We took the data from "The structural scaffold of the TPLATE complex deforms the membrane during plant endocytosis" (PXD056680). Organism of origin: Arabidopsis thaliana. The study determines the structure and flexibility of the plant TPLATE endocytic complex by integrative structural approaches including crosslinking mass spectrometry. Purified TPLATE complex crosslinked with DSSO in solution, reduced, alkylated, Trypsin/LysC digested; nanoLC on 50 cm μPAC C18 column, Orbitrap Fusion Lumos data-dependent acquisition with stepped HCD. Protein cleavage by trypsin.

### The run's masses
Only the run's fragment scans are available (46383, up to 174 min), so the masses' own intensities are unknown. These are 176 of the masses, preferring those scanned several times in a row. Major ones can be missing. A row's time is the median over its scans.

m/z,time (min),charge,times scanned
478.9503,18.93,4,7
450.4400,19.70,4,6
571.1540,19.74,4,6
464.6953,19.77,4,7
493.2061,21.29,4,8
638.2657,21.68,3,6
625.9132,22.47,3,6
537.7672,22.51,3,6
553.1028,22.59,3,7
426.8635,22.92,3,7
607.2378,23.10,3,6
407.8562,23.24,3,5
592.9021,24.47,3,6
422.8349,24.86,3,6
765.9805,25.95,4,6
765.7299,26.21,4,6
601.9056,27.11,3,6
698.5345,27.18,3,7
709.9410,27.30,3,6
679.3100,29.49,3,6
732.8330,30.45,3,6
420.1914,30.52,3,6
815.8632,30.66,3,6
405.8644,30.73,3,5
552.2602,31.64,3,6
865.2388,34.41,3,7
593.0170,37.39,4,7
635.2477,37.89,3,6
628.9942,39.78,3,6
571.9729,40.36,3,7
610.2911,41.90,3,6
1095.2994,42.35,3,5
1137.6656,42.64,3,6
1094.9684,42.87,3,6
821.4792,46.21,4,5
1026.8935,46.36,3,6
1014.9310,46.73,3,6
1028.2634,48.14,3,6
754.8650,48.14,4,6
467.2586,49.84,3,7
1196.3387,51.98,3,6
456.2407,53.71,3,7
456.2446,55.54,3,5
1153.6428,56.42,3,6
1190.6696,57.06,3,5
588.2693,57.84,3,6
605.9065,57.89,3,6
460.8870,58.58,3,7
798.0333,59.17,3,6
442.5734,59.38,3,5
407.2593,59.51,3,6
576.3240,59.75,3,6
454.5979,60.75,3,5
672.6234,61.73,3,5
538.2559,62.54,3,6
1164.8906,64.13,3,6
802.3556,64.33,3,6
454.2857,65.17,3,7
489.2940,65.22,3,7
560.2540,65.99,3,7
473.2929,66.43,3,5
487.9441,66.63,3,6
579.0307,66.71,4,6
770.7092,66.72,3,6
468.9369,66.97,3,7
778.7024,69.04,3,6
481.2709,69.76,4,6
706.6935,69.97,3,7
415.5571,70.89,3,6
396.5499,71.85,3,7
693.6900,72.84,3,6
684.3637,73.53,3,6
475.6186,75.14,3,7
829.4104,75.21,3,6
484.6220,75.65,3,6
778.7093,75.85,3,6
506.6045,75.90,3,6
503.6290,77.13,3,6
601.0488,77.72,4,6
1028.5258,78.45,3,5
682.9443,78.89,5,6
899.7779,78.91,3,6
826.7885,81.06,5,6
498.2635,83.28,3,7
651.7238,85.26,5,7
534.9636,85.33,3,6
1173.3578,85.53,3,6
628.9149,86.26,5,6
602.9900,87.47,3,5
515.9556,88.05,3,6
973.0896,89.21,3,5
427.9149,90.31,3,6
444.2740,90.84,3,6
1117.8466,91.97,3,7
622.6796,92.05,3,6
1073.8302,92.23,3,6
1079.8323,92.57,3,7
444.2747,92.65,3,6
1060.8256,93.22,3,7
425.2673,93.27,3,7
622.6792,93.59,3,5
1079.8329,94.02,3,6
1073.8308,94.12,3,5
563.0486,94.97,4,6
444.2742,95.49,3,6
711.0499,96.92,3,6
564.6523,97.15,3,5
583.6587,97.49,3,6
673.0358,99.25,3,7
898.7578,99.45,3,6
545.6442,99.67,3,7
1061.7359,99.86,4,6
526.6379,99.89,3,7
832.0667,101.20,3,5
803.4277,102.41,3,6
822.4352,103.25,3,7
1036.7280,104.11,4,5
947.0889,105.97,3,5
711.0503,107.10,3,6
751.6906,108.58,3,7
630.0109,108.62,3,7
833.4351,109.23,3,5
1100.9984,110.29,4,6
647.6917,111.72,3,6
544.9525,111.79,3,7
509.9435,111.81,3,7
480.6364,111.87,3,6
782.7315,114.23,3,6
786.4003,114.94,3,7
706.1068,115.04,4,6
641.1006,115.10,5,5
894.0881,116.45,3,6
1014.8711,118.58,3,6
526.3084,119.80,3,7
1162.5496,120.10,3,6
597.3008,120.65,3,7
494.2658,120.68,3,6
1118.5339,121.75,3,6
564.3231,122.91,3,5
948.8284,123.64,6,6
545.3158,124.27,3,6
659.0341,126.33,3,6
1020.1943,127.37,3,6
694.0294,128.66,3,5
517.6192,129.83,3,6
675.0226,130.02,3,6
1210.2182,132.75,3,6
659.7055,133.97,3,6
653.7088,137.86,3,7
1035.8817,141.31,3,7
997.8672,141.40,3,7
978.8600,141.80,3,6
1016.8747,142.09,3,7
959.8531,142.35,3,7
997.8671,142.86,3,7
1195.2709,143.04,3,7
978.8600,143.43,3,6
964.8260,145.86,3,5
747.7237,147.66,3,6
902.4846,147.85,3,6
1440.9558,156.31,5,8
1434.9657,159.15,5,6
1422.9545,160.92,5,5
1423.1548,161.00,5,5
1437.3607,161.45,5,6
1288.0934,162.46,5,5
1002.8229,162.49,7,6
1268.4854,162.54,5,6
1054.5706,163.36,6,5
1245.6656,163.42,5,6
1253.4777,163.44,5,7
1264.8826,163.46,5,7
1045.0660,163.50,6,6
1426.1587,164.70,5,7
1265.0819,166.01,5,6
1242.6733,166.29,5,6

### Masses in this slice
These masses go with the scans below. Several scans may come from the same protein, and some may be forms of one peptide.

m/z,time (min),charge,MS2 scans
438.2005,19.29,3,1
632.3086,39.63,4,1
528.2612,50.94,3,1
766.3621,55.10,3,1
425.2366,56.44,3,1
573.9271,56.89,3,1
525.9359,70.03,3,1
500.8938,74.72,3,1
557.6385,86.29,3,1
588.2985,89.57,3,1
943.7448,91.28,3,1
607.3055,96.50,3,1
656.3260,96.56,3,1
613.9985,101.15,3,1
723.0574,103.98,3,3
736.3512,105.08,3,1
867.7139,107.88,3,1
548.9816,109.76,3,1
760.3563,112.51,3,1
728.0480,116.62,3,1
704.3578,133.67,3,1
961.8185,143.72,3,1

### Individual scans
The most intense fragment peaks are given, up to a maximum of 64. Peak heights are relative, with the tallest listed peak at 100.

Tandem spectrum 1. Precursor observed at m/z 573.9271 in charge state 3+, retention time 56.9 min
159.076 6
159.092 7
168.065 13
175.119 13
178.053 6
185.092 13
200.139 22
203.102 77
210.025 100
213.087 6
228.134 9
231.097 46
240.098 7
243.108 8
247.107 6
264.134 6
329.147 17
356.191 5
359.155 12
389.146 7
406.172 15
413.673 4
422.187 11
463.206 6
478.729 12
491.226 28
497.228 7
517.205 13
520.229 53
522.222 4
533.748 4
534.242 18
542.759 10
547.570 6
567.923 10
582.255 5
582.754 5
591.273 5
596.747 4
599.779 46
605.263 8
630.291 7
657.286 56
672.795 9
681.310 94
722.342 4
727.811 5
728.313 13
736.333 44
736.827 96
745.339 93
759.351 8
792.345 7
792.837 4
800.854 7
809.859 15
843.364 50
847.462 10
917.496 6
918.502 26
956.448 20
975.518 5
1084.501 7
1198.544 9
Possible identities:
- TEQYNQLWHGC[Carbamidomethyl]QR (confidence 0.99)
Ions assigned:
  159.092 Imm-W
  175.119 y1
  203.102 a2
  213.087 b2-H2O
  231.097 b2
  243.108 int NQ
  329.147 y5^2
  356.191 int NQL
  359.155 b3
  406.172 int QYN
  413.673 y6-NH3^2
  422.187 y6^2
  463.206 y3
  478.729 y7^2
  497.228 y11^3
  520.229 y4
  522.222 b4
  534.242 y8-NH3^2
  542.759 y8^2
  567.923 precursor-H2O^3
  599.779 y9^2
  657.286 y5
  672.795 y10-NH3^2
  681.310 y10^2
  736.827 y11-NH3^2
  745.339 y11^2
  800.854 y12-H2O^2
  809.859 y12^2
  843.364 y6
  956.448 y7
  1084.501 y8
  1198.544 y9

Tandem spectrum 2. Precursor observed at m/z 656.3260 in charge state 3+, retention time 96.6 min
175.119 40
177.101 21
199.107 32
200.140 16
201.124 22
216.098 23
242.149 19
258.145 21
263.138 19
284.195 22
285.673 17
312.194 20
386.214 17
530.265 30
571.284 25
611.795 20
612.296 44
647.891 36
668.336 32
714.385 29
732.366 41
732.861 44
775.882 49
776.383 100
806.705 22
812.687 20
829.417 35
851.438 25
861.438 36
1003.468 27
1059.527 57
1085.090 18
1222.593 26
Possible identities: not identified

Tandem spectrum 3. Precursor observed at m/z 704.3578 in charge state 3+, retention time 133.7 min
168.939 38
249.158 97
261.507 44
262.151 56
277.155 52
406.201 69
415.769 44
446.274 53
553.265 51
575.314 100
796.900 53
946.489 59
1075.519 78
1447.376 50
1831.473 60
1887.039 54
Possible identities:
- YIELFPSSVEELEEALSR (confidence 0.90)
Ions assigned:
  249.158 a2
  262.151 y2
  277.155 b2
  406.201 b3
  446.274 y4
  575.314 y5
  796.900 y14^2
  946.489 y8
  1075.519 y9

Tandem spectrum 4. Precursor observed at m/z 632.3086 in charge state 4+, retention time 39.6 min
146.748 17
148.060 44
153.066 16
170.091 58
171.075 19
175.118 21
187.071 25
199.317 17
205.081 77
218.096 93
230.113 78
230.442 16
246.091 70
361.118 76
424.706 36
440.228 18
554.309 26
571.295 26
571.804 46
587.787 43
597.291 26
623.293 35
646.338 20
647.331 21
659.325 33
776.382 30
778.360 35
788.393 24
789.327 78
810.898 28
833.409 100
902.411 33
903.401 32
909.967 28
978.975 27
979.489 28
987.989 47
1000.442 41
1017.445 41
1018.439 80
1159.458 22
Possible identities: no peptide assigned

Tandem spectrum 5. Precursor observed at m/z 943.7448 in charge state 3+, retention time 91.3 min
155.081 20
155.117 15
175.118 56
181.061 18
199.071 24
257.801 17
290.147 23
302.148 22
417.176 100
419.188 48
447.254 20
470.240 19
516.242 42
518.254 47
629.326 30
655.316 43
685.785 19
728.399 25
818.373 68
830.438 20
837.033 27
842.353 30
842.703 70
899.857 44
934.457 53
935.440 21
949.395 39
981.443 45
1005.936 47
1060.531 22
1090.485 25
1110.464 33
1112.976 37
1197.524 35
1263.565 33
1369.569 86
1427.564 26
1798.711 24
Possible identities:
- ESSPGFDVLVDNEAGDSEYYHVEDR (confidence 0.99)
Ions assigned:
  155.081 int PG
  175.118 y1
  199.071 b2-H2O
  290.147 y2
  302.148 int PGF
  417.176 int PGFD
  419.188 y3
  516.242 int PGFDV
  518.254 y4
  629.326 int PGFDVL
  655.316 y5
  818.373 y6
  842.353 y14^2
  842.703 y22^3
  899.857 y15^2
  949.395 y16^2
  981.443 y7
  1005.936 y17^2
  1110.464 y8
  1112.976 y19^2
  1197.524 y9
  1263.565 y22^2
  1369.569 y11
  1798.711 y15

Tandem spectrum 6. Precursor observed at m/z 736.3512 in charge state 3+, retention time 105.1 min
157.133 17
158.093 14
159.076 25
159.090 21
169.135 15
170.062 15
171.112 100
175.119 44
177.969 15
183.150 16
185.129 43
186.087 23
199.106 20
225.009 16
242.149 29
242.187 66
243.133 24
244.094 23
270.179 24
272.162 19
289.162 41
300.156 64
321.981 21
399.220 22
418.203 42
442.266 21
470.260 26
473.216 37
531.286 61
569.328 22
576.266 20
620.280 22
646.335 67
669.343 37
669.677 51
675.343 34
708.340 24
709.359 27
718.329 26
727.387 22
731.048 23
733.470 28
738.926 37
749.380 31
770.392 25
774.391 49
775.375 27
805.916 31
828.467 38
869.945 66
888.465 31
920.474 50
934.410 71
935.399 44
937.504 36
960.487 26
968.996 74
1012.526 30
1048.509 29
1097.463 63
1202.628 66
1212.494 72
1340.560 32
Possible identities:
- GLEVAVANLQDYC[Carbamidomethyl]NELENR (confidence 0.99)
Ions assigned:
  158.093 y1-NH3
  171.112 b2
  175.119 y1
  242.149 int AVA
  270.179 int VAV
  272.162 a3
  289.162 y2
  300.156 b3
  399.220 b4
  418.203 y3
  442.266 a5
  470.260 b5
  531.286 y4
  569.328 b6
  718.329 y11-H2O^2
  934.410 y7
  1097.463 y8
  1212.494 y9
  1340.560 y10

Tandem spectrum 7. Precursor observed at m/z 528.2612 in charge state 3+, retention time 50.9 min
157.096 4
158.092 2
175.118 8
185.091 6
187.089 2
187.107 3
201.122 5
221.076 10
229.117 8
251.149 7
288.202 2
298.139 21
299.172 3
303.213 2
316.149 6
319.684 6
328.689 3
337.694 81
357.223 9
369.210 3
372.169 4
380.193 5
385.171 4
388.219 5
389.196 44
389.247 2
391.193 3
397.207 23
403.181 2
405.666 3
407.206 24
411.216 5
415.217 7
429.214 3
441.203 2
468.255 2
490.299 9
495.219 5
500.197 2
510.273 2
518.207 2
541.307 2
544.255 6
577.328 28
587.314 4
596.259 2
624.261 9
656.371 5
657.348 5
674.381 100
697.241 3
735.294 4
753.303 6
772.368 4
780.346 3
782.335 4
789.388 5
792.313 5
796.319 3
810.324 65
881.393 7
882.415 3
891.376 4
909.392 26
Possible identities:
- LHEDEEGVPSTTLR (confidence 0.99)
Ions assigned:
  157.096 int GV
  158.092 y1-NH3
  175.118 y1
  185.091 int PS
  251.149 b2
  288.202 y2
  328.689 y6-H2O^2
  337.694 y6^2
  380.193 b3
  389.247 y3
  405.666 b7^2
  490.299 y4
  495.219 b4
  577.328 y5
  624.261 b5
  656.371 y6-H2O
  674.381 y6
  735.294 b6-H2O
  753.303 b6
  792.313 b7-H2O
  810.324 b7
  881.393 a8
  891.376 b8-H2O
  909.392 b8

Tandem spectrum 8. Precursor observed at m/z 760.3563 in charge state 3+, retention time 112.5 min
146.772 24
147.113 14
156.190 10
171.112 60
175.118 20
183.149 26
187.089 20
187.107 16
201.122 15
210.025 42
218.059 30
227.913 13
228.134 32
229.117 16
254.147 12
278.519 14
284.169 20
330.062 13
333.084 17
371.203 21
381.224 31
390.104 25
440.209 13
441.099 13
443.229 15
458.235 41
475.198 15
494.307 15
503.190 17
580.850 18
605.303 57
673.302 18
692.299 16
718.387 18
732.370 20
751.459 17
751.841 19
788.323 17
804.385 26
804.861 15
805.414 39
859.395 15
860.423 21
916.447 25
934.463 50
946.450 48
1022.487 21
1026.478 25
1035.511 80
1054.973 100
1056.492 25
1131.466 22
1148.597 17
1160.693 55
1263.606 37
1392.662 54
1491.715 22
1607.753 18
Possible identities:
- AVGC[Carbamidomethyl]GDLDVEDLTESLFSSHK (confidence 0.99)
Ions assigned:
  147.113 y1
  171.112 b2
  201.122 int SL
  218.059 int GC[Carbamidomethyl]
  228.134 b3
  229.117 int DL
  284.169 y2
  333.084 int C[Carbamidomethyl]GD
  371.203 y3
  390.104 int GC[Carbamidomethyl]GD
  458.235 y4
  605.303 y5
  673.302 b7
  718.387 y6
  788.323 b8
  805.414 y7
  860.423 y15^2
  916.447 y8-H2O
  934.463 y8
  946.450 y17^2
  1035.511 y9
  1054.973 y19^2
  1131.466 b11
  1148.597 y10
  1263.606 y11
  1392.662 y12
  1491.715 y13

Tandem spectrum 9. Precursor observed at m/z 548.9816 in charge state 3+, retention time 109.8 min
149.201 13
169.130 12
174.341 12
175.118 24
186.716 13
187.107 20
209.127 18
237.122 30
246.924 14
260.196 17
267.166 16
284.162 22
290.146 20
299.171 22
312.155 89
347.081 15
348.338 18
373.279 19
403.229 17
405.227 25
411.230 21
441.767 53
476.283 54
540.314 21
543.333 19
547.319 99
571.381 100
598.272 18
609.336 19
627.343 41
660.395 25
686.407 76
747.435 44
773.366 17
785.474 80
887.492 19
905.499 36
Possible identities:
- [Carbamidomethyl]-IQLQSISASLASLTR (confidence 0.75)
Ions assigned:
  175.118 y1
  299.171 b2
  476.283 y4
  540.314 b4
  547.319 y5
  609.336 b5-H2O
  627.343 b5
  747.435 y7
  887.492 y9-H2O
  905.499 y9

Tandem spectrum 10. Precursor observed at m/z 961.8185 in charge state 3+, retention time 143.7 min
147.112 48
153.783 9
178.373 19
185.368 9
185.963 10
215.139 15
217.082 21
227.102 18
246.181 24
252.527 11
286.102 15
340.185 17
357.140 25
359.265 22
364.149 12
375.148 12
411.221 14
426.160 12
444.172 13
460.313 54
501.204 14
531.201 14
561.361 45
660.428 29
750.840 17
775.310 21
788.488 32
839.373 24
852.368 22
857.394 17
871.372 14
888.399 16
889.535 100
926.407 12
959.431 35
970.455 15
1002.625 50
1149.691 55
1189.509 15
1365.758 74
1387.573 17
Possible identities:
- ESSASSPELATEESISEFLTQVTTLVK (confidence 0.99)
Ions assigned:
  147.112 y1
  215.139 int LT
  217.082 b2
  227.102 int PE
  246.181 y2
  286.102 b3-H2O
  340.185 int PEL
  357.140 b4-H2O
  359.265 y3
  364.149 int SEF
  375.148 b4
  411.221 int PELA
  444.172 b5-H2O
  460.313 y4
  531.201 b6-H2O
  561.361 y5
  660.428 y6
  775.310 b8
  788.488 y7
  888.399 b9
  889.535 y8
  959.431 b10
  1002.625 y9
  1149.691 y10
  1365.758 y12
  1387.573 b14-H2O

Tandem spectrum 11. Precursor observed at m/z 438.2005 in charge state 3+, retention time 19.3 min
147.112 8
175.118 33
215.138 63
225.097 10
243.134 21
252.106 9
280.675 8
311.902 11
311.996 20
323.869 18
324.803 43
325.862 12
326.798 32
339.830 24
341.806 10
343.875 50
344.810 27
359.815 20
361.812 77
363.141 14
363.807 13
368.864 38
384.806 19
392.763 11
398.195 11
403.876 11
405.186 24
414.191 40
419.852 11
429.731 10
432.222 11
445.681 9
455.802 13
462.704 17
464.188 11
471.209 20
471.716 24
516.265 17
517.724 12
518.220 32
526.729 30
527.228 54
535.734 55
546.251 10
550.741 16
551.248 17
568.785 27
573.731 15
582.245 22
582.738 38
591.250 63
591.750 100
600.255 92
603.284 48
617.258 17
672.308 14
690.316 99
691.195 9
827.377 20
Possible identities:
- LEENHSGNQER (confidence 0.99)
Ions assigned:
  175.118 y1
  215.138 a2
  225.097 int HS
  243.134 b2
  405.186 y7-H2O^2
  414.191 y7^2
  432.222 y3
  462.704 y8-NH3^2
  471.209 y8^2
  526.729 y9-H2O^2
  535.734 y9^2
  591.250 y10-H2O^2
  600.255 y10^2
  603.284 y5
  672.308 y6-H2O
  690.316 y6
  827.377 y7

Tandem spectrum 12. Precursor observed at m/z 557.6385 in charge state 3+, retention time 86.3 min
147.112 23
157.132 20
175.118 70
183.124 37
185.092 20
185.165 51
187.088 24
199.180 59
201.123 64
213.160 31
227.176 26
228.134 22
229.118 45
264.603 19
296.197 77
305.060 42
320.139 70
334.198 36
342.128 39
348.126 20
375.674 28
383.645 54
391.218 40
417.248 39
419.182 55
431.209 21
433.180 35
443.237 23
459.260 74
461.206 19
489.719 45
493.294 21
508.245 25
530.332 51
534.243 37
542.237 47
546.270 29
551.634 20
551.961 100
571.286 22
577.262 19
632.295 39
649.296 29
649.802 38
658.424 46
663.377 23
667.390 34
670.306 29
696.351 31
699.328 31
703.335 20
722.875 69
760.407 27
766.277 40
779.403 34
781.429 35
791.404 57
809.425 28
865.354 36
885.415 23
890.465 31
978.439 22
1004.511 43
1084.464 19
Possible identities:
- SRFE[Carbamidomethyl]TLVNHLIER (confidence 0.45)
- [Carbamidomethyl]-SRFETLVNHLIER (confidence 0.10)
The site of the modification is ambiguous.
Ions assigned for the first candidate:
  175.118 y1
  334.198 y5^2
  391.218 y6^2
  417.248 y3
  530.332 y4
  551.634 precursor-H2O^3
  551.961 precursor-NH3^3
  571.286 b9^2
  577.262 b4
  667.390 y5
  781.429 y6
  791.404 b6
  890.465 b7
  1004.511 b8

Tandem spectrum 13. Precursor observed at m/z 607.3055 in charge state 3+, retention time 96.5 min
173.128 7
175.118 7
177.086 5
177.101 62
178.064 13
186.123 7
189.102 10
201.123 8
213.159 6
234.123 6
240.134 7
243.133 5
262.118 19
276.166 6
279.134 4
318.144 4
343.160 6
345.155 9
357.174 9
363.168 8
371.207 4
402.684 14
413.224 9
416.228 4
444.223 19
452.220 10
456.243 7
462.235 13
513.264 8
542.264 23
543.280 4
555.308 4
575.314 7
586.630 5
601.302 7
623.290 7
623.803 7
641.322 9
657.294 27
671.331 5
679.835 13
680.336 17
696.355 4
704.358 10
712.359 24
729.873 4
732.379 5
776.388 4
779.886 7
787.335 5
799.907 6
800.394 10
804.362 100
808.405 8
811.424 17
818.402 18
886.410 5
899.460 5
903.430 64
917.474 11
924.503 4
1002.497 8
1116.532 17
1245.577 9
Possible identities:
- [Carbamidomethyl]-FGTVLENVVFDEHTR (confidence 0.85)
Ions assigned:
  173.128 int TV-CO
  175.118 y1
  177.101 a1
  201.123 int TV
  213.159 int VL
  234.123 a2
  243.133 int LE
  262.118 b2
  276.166 y2
  343.160 int ENV
  345.155 b3-H2O
  357.174 int LEN
  363.168 b3
  402.684 y6^2
  413.224 y3
  444.223 b4-H2O
  452.220 y7^2
  456.243 int VLEN
  462.235 b4
  542.264 y4
  575.314 b5
  601.302 precursor-H2O^3
  623.290 y10^2
  657.294 y5
  679.835 y11^2
  680.336 y11^2 13C
  704.358 b6
  779.886 y13^2
  787.335 y6-NH3
  800.394 b7-H2O
  804.362 y6
  808.405 y14^2
  818.402 b7
  886.410 y7-NH3
  899.460 b8-H2O
  903.430 y7
  917.474 b8
  1002.497 y8
  1116.532 y9
  1245.577 y10

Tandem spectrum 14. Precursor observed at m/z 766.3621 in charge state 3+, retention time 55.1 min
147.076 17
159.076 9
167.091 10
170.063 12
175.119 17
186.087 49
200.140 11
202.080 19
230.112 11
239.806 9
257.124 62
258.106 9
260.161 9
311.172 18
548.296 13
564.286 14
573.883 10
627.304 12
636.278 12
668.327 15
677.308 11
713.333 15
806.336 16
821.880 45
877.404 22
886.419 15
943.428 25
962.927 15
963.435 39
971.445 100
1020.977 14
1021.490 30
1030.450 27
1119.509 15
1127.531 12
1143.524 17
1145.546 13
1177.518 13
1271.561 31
Possible identities:
- ANAVGNQGSNIQLSHEMGEQGR (confidence 0.90)
Ions assigned:
  175.119 y1
  186.087 b2
  202.080 int SN
  230.112 int EQ-CO
  257.124 b3
  258.106 int EQ
  677.308 y6
  806.336 y7
  821.880 y15^2
  877.404 y16-NH3^2
  962.927 y18-NH3^2
  971.445 y18^2
  1020.977 y19^2
  1143.524 y10
  1271.561 y11

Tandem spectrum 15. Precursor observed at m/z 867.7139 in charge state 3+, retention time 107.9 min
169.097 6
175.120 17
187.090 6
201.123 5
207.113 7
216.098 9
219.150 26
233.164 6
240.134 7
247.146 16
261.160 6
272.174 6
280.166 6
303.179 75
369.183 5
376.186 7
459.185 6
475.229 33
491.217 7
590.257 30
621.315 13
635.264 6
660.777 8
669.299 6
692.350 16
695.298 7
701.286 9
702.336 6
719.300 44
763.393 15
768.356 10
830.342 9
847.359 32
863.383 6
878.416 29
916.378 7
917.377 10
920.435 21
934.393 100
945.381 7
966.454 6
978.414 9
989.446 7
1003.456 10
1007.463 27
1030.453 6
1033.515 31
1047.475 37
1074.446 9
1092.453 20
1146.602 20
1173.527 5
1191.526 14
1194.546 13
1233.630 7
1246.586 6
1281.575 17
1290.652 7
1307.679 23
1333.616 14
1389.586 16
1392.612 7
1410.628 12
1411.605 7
Possible identities:
- FVEDGSLDDNVESFLSQEDGDQR (confidence 0.99)
Ions assigned:
  175.120 y1
  201.123 int SL
  216.098 int SQ
  219.150 a2
  233.164 int FL-CO
  247.146 b2
  261.160 int FL
  303.179 y2
  376.186 b3
  459.185 y8-NH3^2
  475.229 y4
  491.217 b4
  590.257 y5
  701.286 y6-H2O
  719.300 y6
  847.359 y7
  863.383 b8
  916.378 y8-H2O
  934.393 y8
  978.414 b9
  1030.453 y9-NH3
  1047.475 y9
  1074.446 b10-H2O
  1092.453 b10
  1191.526 b11
  1194.546 y10
  1281.575 y11
  1389.586 b13-H2O
  1392.612 y12-H2O
  1410.628 y12

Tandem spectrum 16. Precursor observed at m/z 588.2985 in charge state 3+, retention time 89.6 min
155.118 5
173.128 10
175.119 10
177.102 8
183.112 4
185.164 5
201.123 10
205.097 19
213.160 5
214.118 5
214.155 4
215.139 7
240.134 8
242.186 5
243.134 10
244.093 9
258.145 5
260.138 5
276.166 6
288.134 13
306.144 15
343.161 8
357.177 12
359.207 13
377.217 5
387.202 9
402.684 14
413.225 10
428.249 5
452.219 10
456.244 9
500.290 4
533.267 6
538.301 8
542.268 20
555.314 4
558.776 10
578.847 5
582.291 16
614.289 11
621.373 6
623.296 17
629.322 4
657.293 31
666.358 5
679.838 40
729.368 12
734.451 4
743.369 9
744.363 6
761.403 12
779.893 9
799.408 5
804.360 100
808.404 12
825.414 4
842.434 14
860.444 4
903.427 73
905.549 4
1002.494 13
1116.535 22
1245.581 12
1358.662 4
Against scan 13, this peptide measures about 57.02 Da lighter. Shared peaks include that scan's y7^2, y8, y9, y10, y10^2, y11^2, y13^2 and y14^2. Moved by the same mass: that scan's b2 to 205.097, b3 to 306.144, b8 to 860.444.
Possible identities:
- FGTVLENVVFDEHTR (confidence 0.99)
Ions assigned:
  173.128 int TV-CO
  175.119 y1
  177.102 a2
  183.112 int TV-H2O
  185.164 int VL-CO
  201.123 int TV
  205.097 b2
  213.160 int VL
  214.118 int NV
  215.139 int LE-CO
  240.134 int GTV-H2O
  243.134 int LE
  244.093 int EN
  258.145 int GTV
  276.166 y2
  288.134 b3-H2O
  306.144 b3
  343.161 int ENV
  357.177 int LEN
  387.202 b4-H2O
  402.684 y6^2
  413.225 y3
  452.219 y7^2
  456.244 int VLEN
  500.290 b5-H2O
  542.268 y4
  558.776 y9^2
  582.291 precursor-H2O^3
  614.289 y10-H2O^2
  623.296 y10^2
  629.322 b6-H2O
  657.293 y5
  679.838 y11^2
  729.368 y12^2
  743.369 b7-H2O
  744.363 b13^2
  779.893 y13^2
  799.408 y14-H2O^2
  804.360 y6
  808.404 y14^2
  842.434 b8-H2O
  860.444 b8
  903.427 y7
  1002.494 y8
  1116.535 y9
  1245.581 y10
  1358.662 y11

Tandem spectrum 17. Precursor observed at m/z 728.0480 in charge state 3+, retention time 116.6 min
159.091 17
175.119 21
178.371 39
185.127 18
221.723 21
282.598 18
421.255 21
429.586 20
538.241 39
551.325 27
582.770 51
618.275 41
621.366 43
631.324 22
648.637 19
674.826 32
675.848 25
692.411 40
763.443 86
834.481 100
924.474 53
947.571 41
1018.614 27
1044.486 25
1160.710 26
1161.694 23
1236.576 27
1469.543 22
Possible identities:
- AHPGSDVAGETAAALAAASIVFR (confidence 0.90)
Ions assigned:
  175.119 y1
  185.127 int AL
  421.255 y3
  538.241 b12-H2O^2
  582.770 b13^2
  618.275 b14^2
  621.366 y5
  674.826 b15^2
  692.411 y6
  763.443 y7
  834.481 y8
  947.571 y9
  1018.614 y10

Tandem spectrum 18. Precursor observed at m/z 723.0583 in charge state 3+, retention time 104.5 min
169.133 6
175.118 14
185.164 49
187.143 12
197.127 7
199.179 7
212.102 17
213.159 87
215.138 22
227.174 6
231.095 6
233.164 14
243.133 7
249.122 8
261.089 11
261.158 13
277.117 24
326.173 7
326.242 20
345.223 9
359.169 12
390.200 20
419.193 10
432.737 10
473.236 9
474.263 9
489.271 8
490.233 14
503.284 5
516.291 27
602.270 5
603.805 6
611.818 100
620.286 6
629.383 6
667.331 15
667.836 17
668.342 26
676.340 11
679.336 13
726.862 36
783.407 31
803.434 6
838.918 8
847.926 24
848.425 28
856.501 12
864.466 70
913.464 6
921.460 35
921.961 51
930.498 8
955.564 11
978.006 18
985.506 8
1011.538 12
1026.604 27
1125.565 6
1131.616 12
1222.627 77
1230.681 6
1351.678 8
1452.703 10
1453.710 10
Possible identities:
- VLIFEITEPNFPVH[Carbamidomethyl]EAVR (confidence 0.90)
Ions assigned:
  169.133 int PV-CO
  175.118 y1
  185.164 a2
  187.143 int IT-CO
  197.127 int PV
  199.179 int LI-CO
  212.102 int PN
  213.159 b2
  215.138 int IT
  227.174 int LI
  231.095 int TE
  233.164 int IF-CO
  243.133 int EI
  249.122 int FE-CO
  261.158 int IF
  277.117 int FE
  326.242 b3
  345.223 y3
  359.169 int PNF
  390.200 int IFE
  432.737 y7^2
  474.263 y4
  503.284 int LIFE
  611.818 y10^2
  667.331 y11-H2O^2
  667.836 y11-H2O^2 13C
  668.342 y5
  676.340 y11^2
  726.862 y12^2
  783.407 y13^2
  838.918 y14-H2O^2
  847.926 y14^2
  848.425 y14^2 13C
  864.466 y7
  921.460 y15^2
  921.961 y15^2 13C
  978.006 y16^2
  1011.538 y8
  1125.565 y9
  1222.627 y10
  1351.678 y11
  1452.703 y12
  1453.710 y12 13C

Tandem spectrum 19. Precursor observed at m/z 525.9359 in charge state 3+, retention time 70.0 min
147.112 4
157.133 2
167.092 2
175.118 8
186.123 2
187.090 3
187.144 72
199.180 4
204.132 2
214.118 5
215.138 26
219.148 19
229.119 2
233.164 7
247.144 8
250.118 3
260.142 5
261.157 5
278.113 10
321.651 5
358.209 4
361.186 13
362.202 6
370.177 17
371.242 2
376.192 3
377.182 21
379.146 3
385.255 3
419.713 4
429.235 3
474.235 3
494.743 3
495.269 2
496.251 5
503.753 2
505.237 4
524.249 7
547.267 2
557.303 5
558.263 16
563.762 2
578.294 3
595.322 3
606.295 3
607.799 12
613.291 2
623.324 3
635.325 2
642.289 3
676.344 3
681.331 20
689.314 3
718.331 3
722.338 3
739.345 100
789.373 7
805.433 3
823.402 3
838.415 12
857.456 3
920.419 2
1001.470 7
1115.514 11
Possible identities:
- TLFVNYVPHESNR (confidence 0.99)
Ions assigned:
  175.118 y1
  186.123 int VN-CO
  187.144 a2
  214.118 int VN
  215.138 b2
  219.148 int FV-CO
  233.164 int LF-CO
  247.144 int FV
  250.118 int NY-CO
  261.157 int LF
  278.113 int NY
  321.651 y5^2
  361.186 int FVN
  362.202 b3
  370.177 y6^2
  376.192 y3
  377.182 int VNY
  419.713 y7^2
  474.235 int NYVP
  505.237 y4
  524.249 int FVNY
  557.303 b5-H2O
  558.263 y9^2
  607.799 y10^2
  635.325 b11-H2O^2
  642.289 y5
  681.331 y11^2
  739.345 y6
  838.415 y7
  1001.470 y8
  1115.514 y9

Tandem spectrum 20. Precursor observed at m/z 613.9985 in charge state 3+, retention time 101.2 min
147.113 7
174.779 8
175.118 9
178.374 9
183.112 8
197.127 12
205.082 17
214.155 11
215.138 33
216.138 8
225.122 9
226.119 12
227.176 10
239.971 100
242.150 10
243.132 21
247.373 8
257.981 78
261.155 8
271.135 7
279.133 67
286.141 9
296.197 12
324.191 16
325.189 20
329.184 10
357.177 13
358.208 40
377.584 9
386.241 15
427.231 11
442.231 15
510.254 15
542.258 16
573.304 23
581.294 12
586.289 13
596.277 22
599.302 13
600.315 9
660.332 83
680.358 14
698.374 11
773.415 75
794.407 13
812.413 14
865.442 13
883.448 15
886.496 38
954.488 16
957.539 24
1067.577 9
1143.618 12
Possible identities:
- ELVADAVNAAILSTNPNK (confidence 0.99)
Ions assigned:
  147.113 y1
  215.138 a2
  225.122 b2-H2O
  227.176 int IL
  243.132 b2
  261.155 y2
  286.141 int VAD
  324.191 b3-H2O
  357.177 int VADA
  358.208 y3
  510.254 b5-H2O
  573.304 y5
  581.294 b6-H2O
  599.302 b6
  660.332 y6
  680.358 b7-H2O
  698.374 b7
  773.415 y7
  794.407 b8-H2O
  812.413 b8
  865.442 b9-H2O
  883.448 b9
  886.496 y8
  954.488 b10
  957.539 y9
  1067.577 b11

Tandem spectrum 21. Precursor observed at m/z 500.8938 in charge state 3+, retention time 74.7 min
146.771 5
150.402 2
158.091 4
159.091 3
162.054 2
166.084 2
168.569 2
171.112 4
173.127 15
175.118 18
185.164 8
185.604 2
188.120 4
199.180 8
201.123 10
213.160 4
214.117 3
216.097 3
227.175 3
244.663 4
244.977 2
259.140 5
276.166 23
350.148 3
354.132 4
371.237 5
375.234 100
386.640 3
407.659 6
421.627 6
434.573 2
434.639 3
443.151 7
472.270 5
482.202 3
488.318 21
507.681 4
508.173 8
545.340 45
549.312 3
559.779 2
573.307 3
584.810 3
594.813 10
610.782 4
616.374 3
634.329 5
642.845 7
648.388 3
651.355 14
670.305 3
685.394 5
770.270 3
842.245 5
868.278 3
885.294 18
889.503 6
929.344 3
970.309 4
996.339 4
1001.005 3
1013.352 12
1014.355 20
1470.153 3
Possible identities: not identified

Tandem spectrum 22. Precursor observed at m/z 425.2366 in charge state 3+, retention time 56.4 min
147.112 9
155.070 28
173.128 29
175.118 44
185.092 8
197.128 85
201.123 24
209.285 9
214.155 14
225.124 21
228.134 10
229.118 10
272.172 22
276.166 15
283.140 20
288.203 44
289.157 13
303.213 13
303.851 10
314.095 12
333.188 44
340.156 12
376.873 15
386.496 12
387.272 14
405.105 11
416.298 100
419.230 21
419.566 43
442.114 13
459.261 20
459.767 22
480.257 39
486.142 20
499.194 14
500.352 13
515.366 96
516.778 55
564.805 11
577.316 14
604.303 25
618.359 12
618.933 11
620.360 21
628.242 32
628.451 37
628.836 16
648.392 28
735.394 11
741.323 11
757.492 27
Possible identities:
- QLDC[Carbamidomethyl]ELVIRK (confidence 0.95)
Ions assigned:
  147.112 y1
  201.123 int LD-CO
  214.155 a2
  225.124 b2-NH3
  229.118 int LD
  303.213 y2
  405.105 int DC[Carbamidomethyl]E
  416.298 y3
  419.230 precursor-H2O^3
  419.566 precursor-NH3^3
  459.261 y7^2
  459.767 y7^2 13C
  499.194 b4-H2O
  515.366 y4
  516.778 y8^2
  564.805 y9-NH3^2
  628.242 b5-H2O
  628.451 y5
  741.323 b6-H2O
  757.492 y6

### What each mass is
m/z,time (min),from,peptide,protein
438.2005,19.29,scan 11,LEENHSGNQER,At2g02160
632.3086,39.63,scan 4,unknown,-
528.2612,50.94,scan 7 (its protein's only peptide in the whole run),LHEDEEGVPSTTLR,CDKB2-1 (rests on one peptide)
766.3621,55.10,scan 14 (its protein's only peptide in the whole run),ANAVGNQGSNIQLSHEMGEQGR,hypothetical protein (A0A7G2F951) (rests on one peptide)
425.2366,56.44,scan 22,QLDC[Carbamidomethyl]ELVIRK,BCCP1 (or a close relative)
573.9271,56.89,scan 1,TEQYNQLWHGC[Carbamidomethyl]QR,DUF7725 domain-containing protein (Q9FJC2)
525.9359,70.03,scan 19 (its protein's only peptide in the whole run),TLFVNYVPHESNR,At3g27700 (rests on one peptide)
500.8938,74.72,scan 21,unknown,-
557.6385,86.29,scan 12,SRFE[Carbamidomethyl]TLVNHLIER (only a guess),"HSP70-10, if the peptide is right"
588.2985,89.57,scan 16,FGTVLENVVFDEHTR,PCK1 (or a close relative)
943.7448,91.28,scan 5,ESSPGFDVLVDNEAGDSEYYHVEDR,At2g02160
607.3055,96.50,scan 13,[Carbamidomethyl]-FGTVLENVVFDEHTR,PCK1 (or a close relative)
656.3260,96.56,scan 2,unknown,-
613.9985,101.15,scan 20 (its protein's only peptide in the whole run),ELVADAVNAAILSTNPNK,RANBPM (rests on one peptide)
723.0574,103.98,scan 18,VLIFEITEPNFPVH[Carbamidomethyl]EAVR,DRT111
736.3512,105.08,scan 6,GLEVAVANLQDYC[Carbamidomethyl]NELENR,SEC10a (or a close relative)
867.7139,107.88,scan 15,FVEDGSLDDNVESFLSQEDGDQR,LUG
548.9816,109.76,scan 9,[Carbamidomethyl]-IQLQSISASLASLTR (uncertain),"PCK1, if the peptide is right"
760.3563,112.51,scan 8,AVGC[Carbamidomethyl]GDLDVEDLTESLFSSHK,SEC10a (or a close relative)
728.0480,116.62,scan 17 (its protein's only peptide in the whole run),AHPGSDVAGETAAALAAASIVFR,CEL1 (rests on one peptide)
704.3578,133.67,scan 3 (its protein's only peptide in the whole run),YIELFPSSVEELEEALSR,RNA-binding (RRM/RBD/RNP motifs) family protein (F4IWB2) (rests on one peptide)
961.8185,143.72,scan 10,ESSASSPELATEESISEFLTQVTTLVK,BCCP1

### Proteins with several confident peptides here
- Scans 5 and 11: 2 peptides of Zinc finger CCCH domain-containing protein 17 (At2g02160, Q9ZUM0). These scans cover residues 264-288 and 460-470 of its 669 residues.
- Scans 6 and 8: 2 peptides of Exocyst complex component SEC10a (SEC10a, X5JA13). These scans cover residues 245-263 and 425-445 of its 825 residues. Each could also come from a close relative.
- Scans 10 and 22: 2 peptides of Biotin carboxyl carrier protein of acetyl-CoA carboxylase 1, chloroplastic (BCCP1, Q42533). These scans cover residues 94-120 and 134-143 of its 280 residues. 1 of the peptides could also come from a close relative.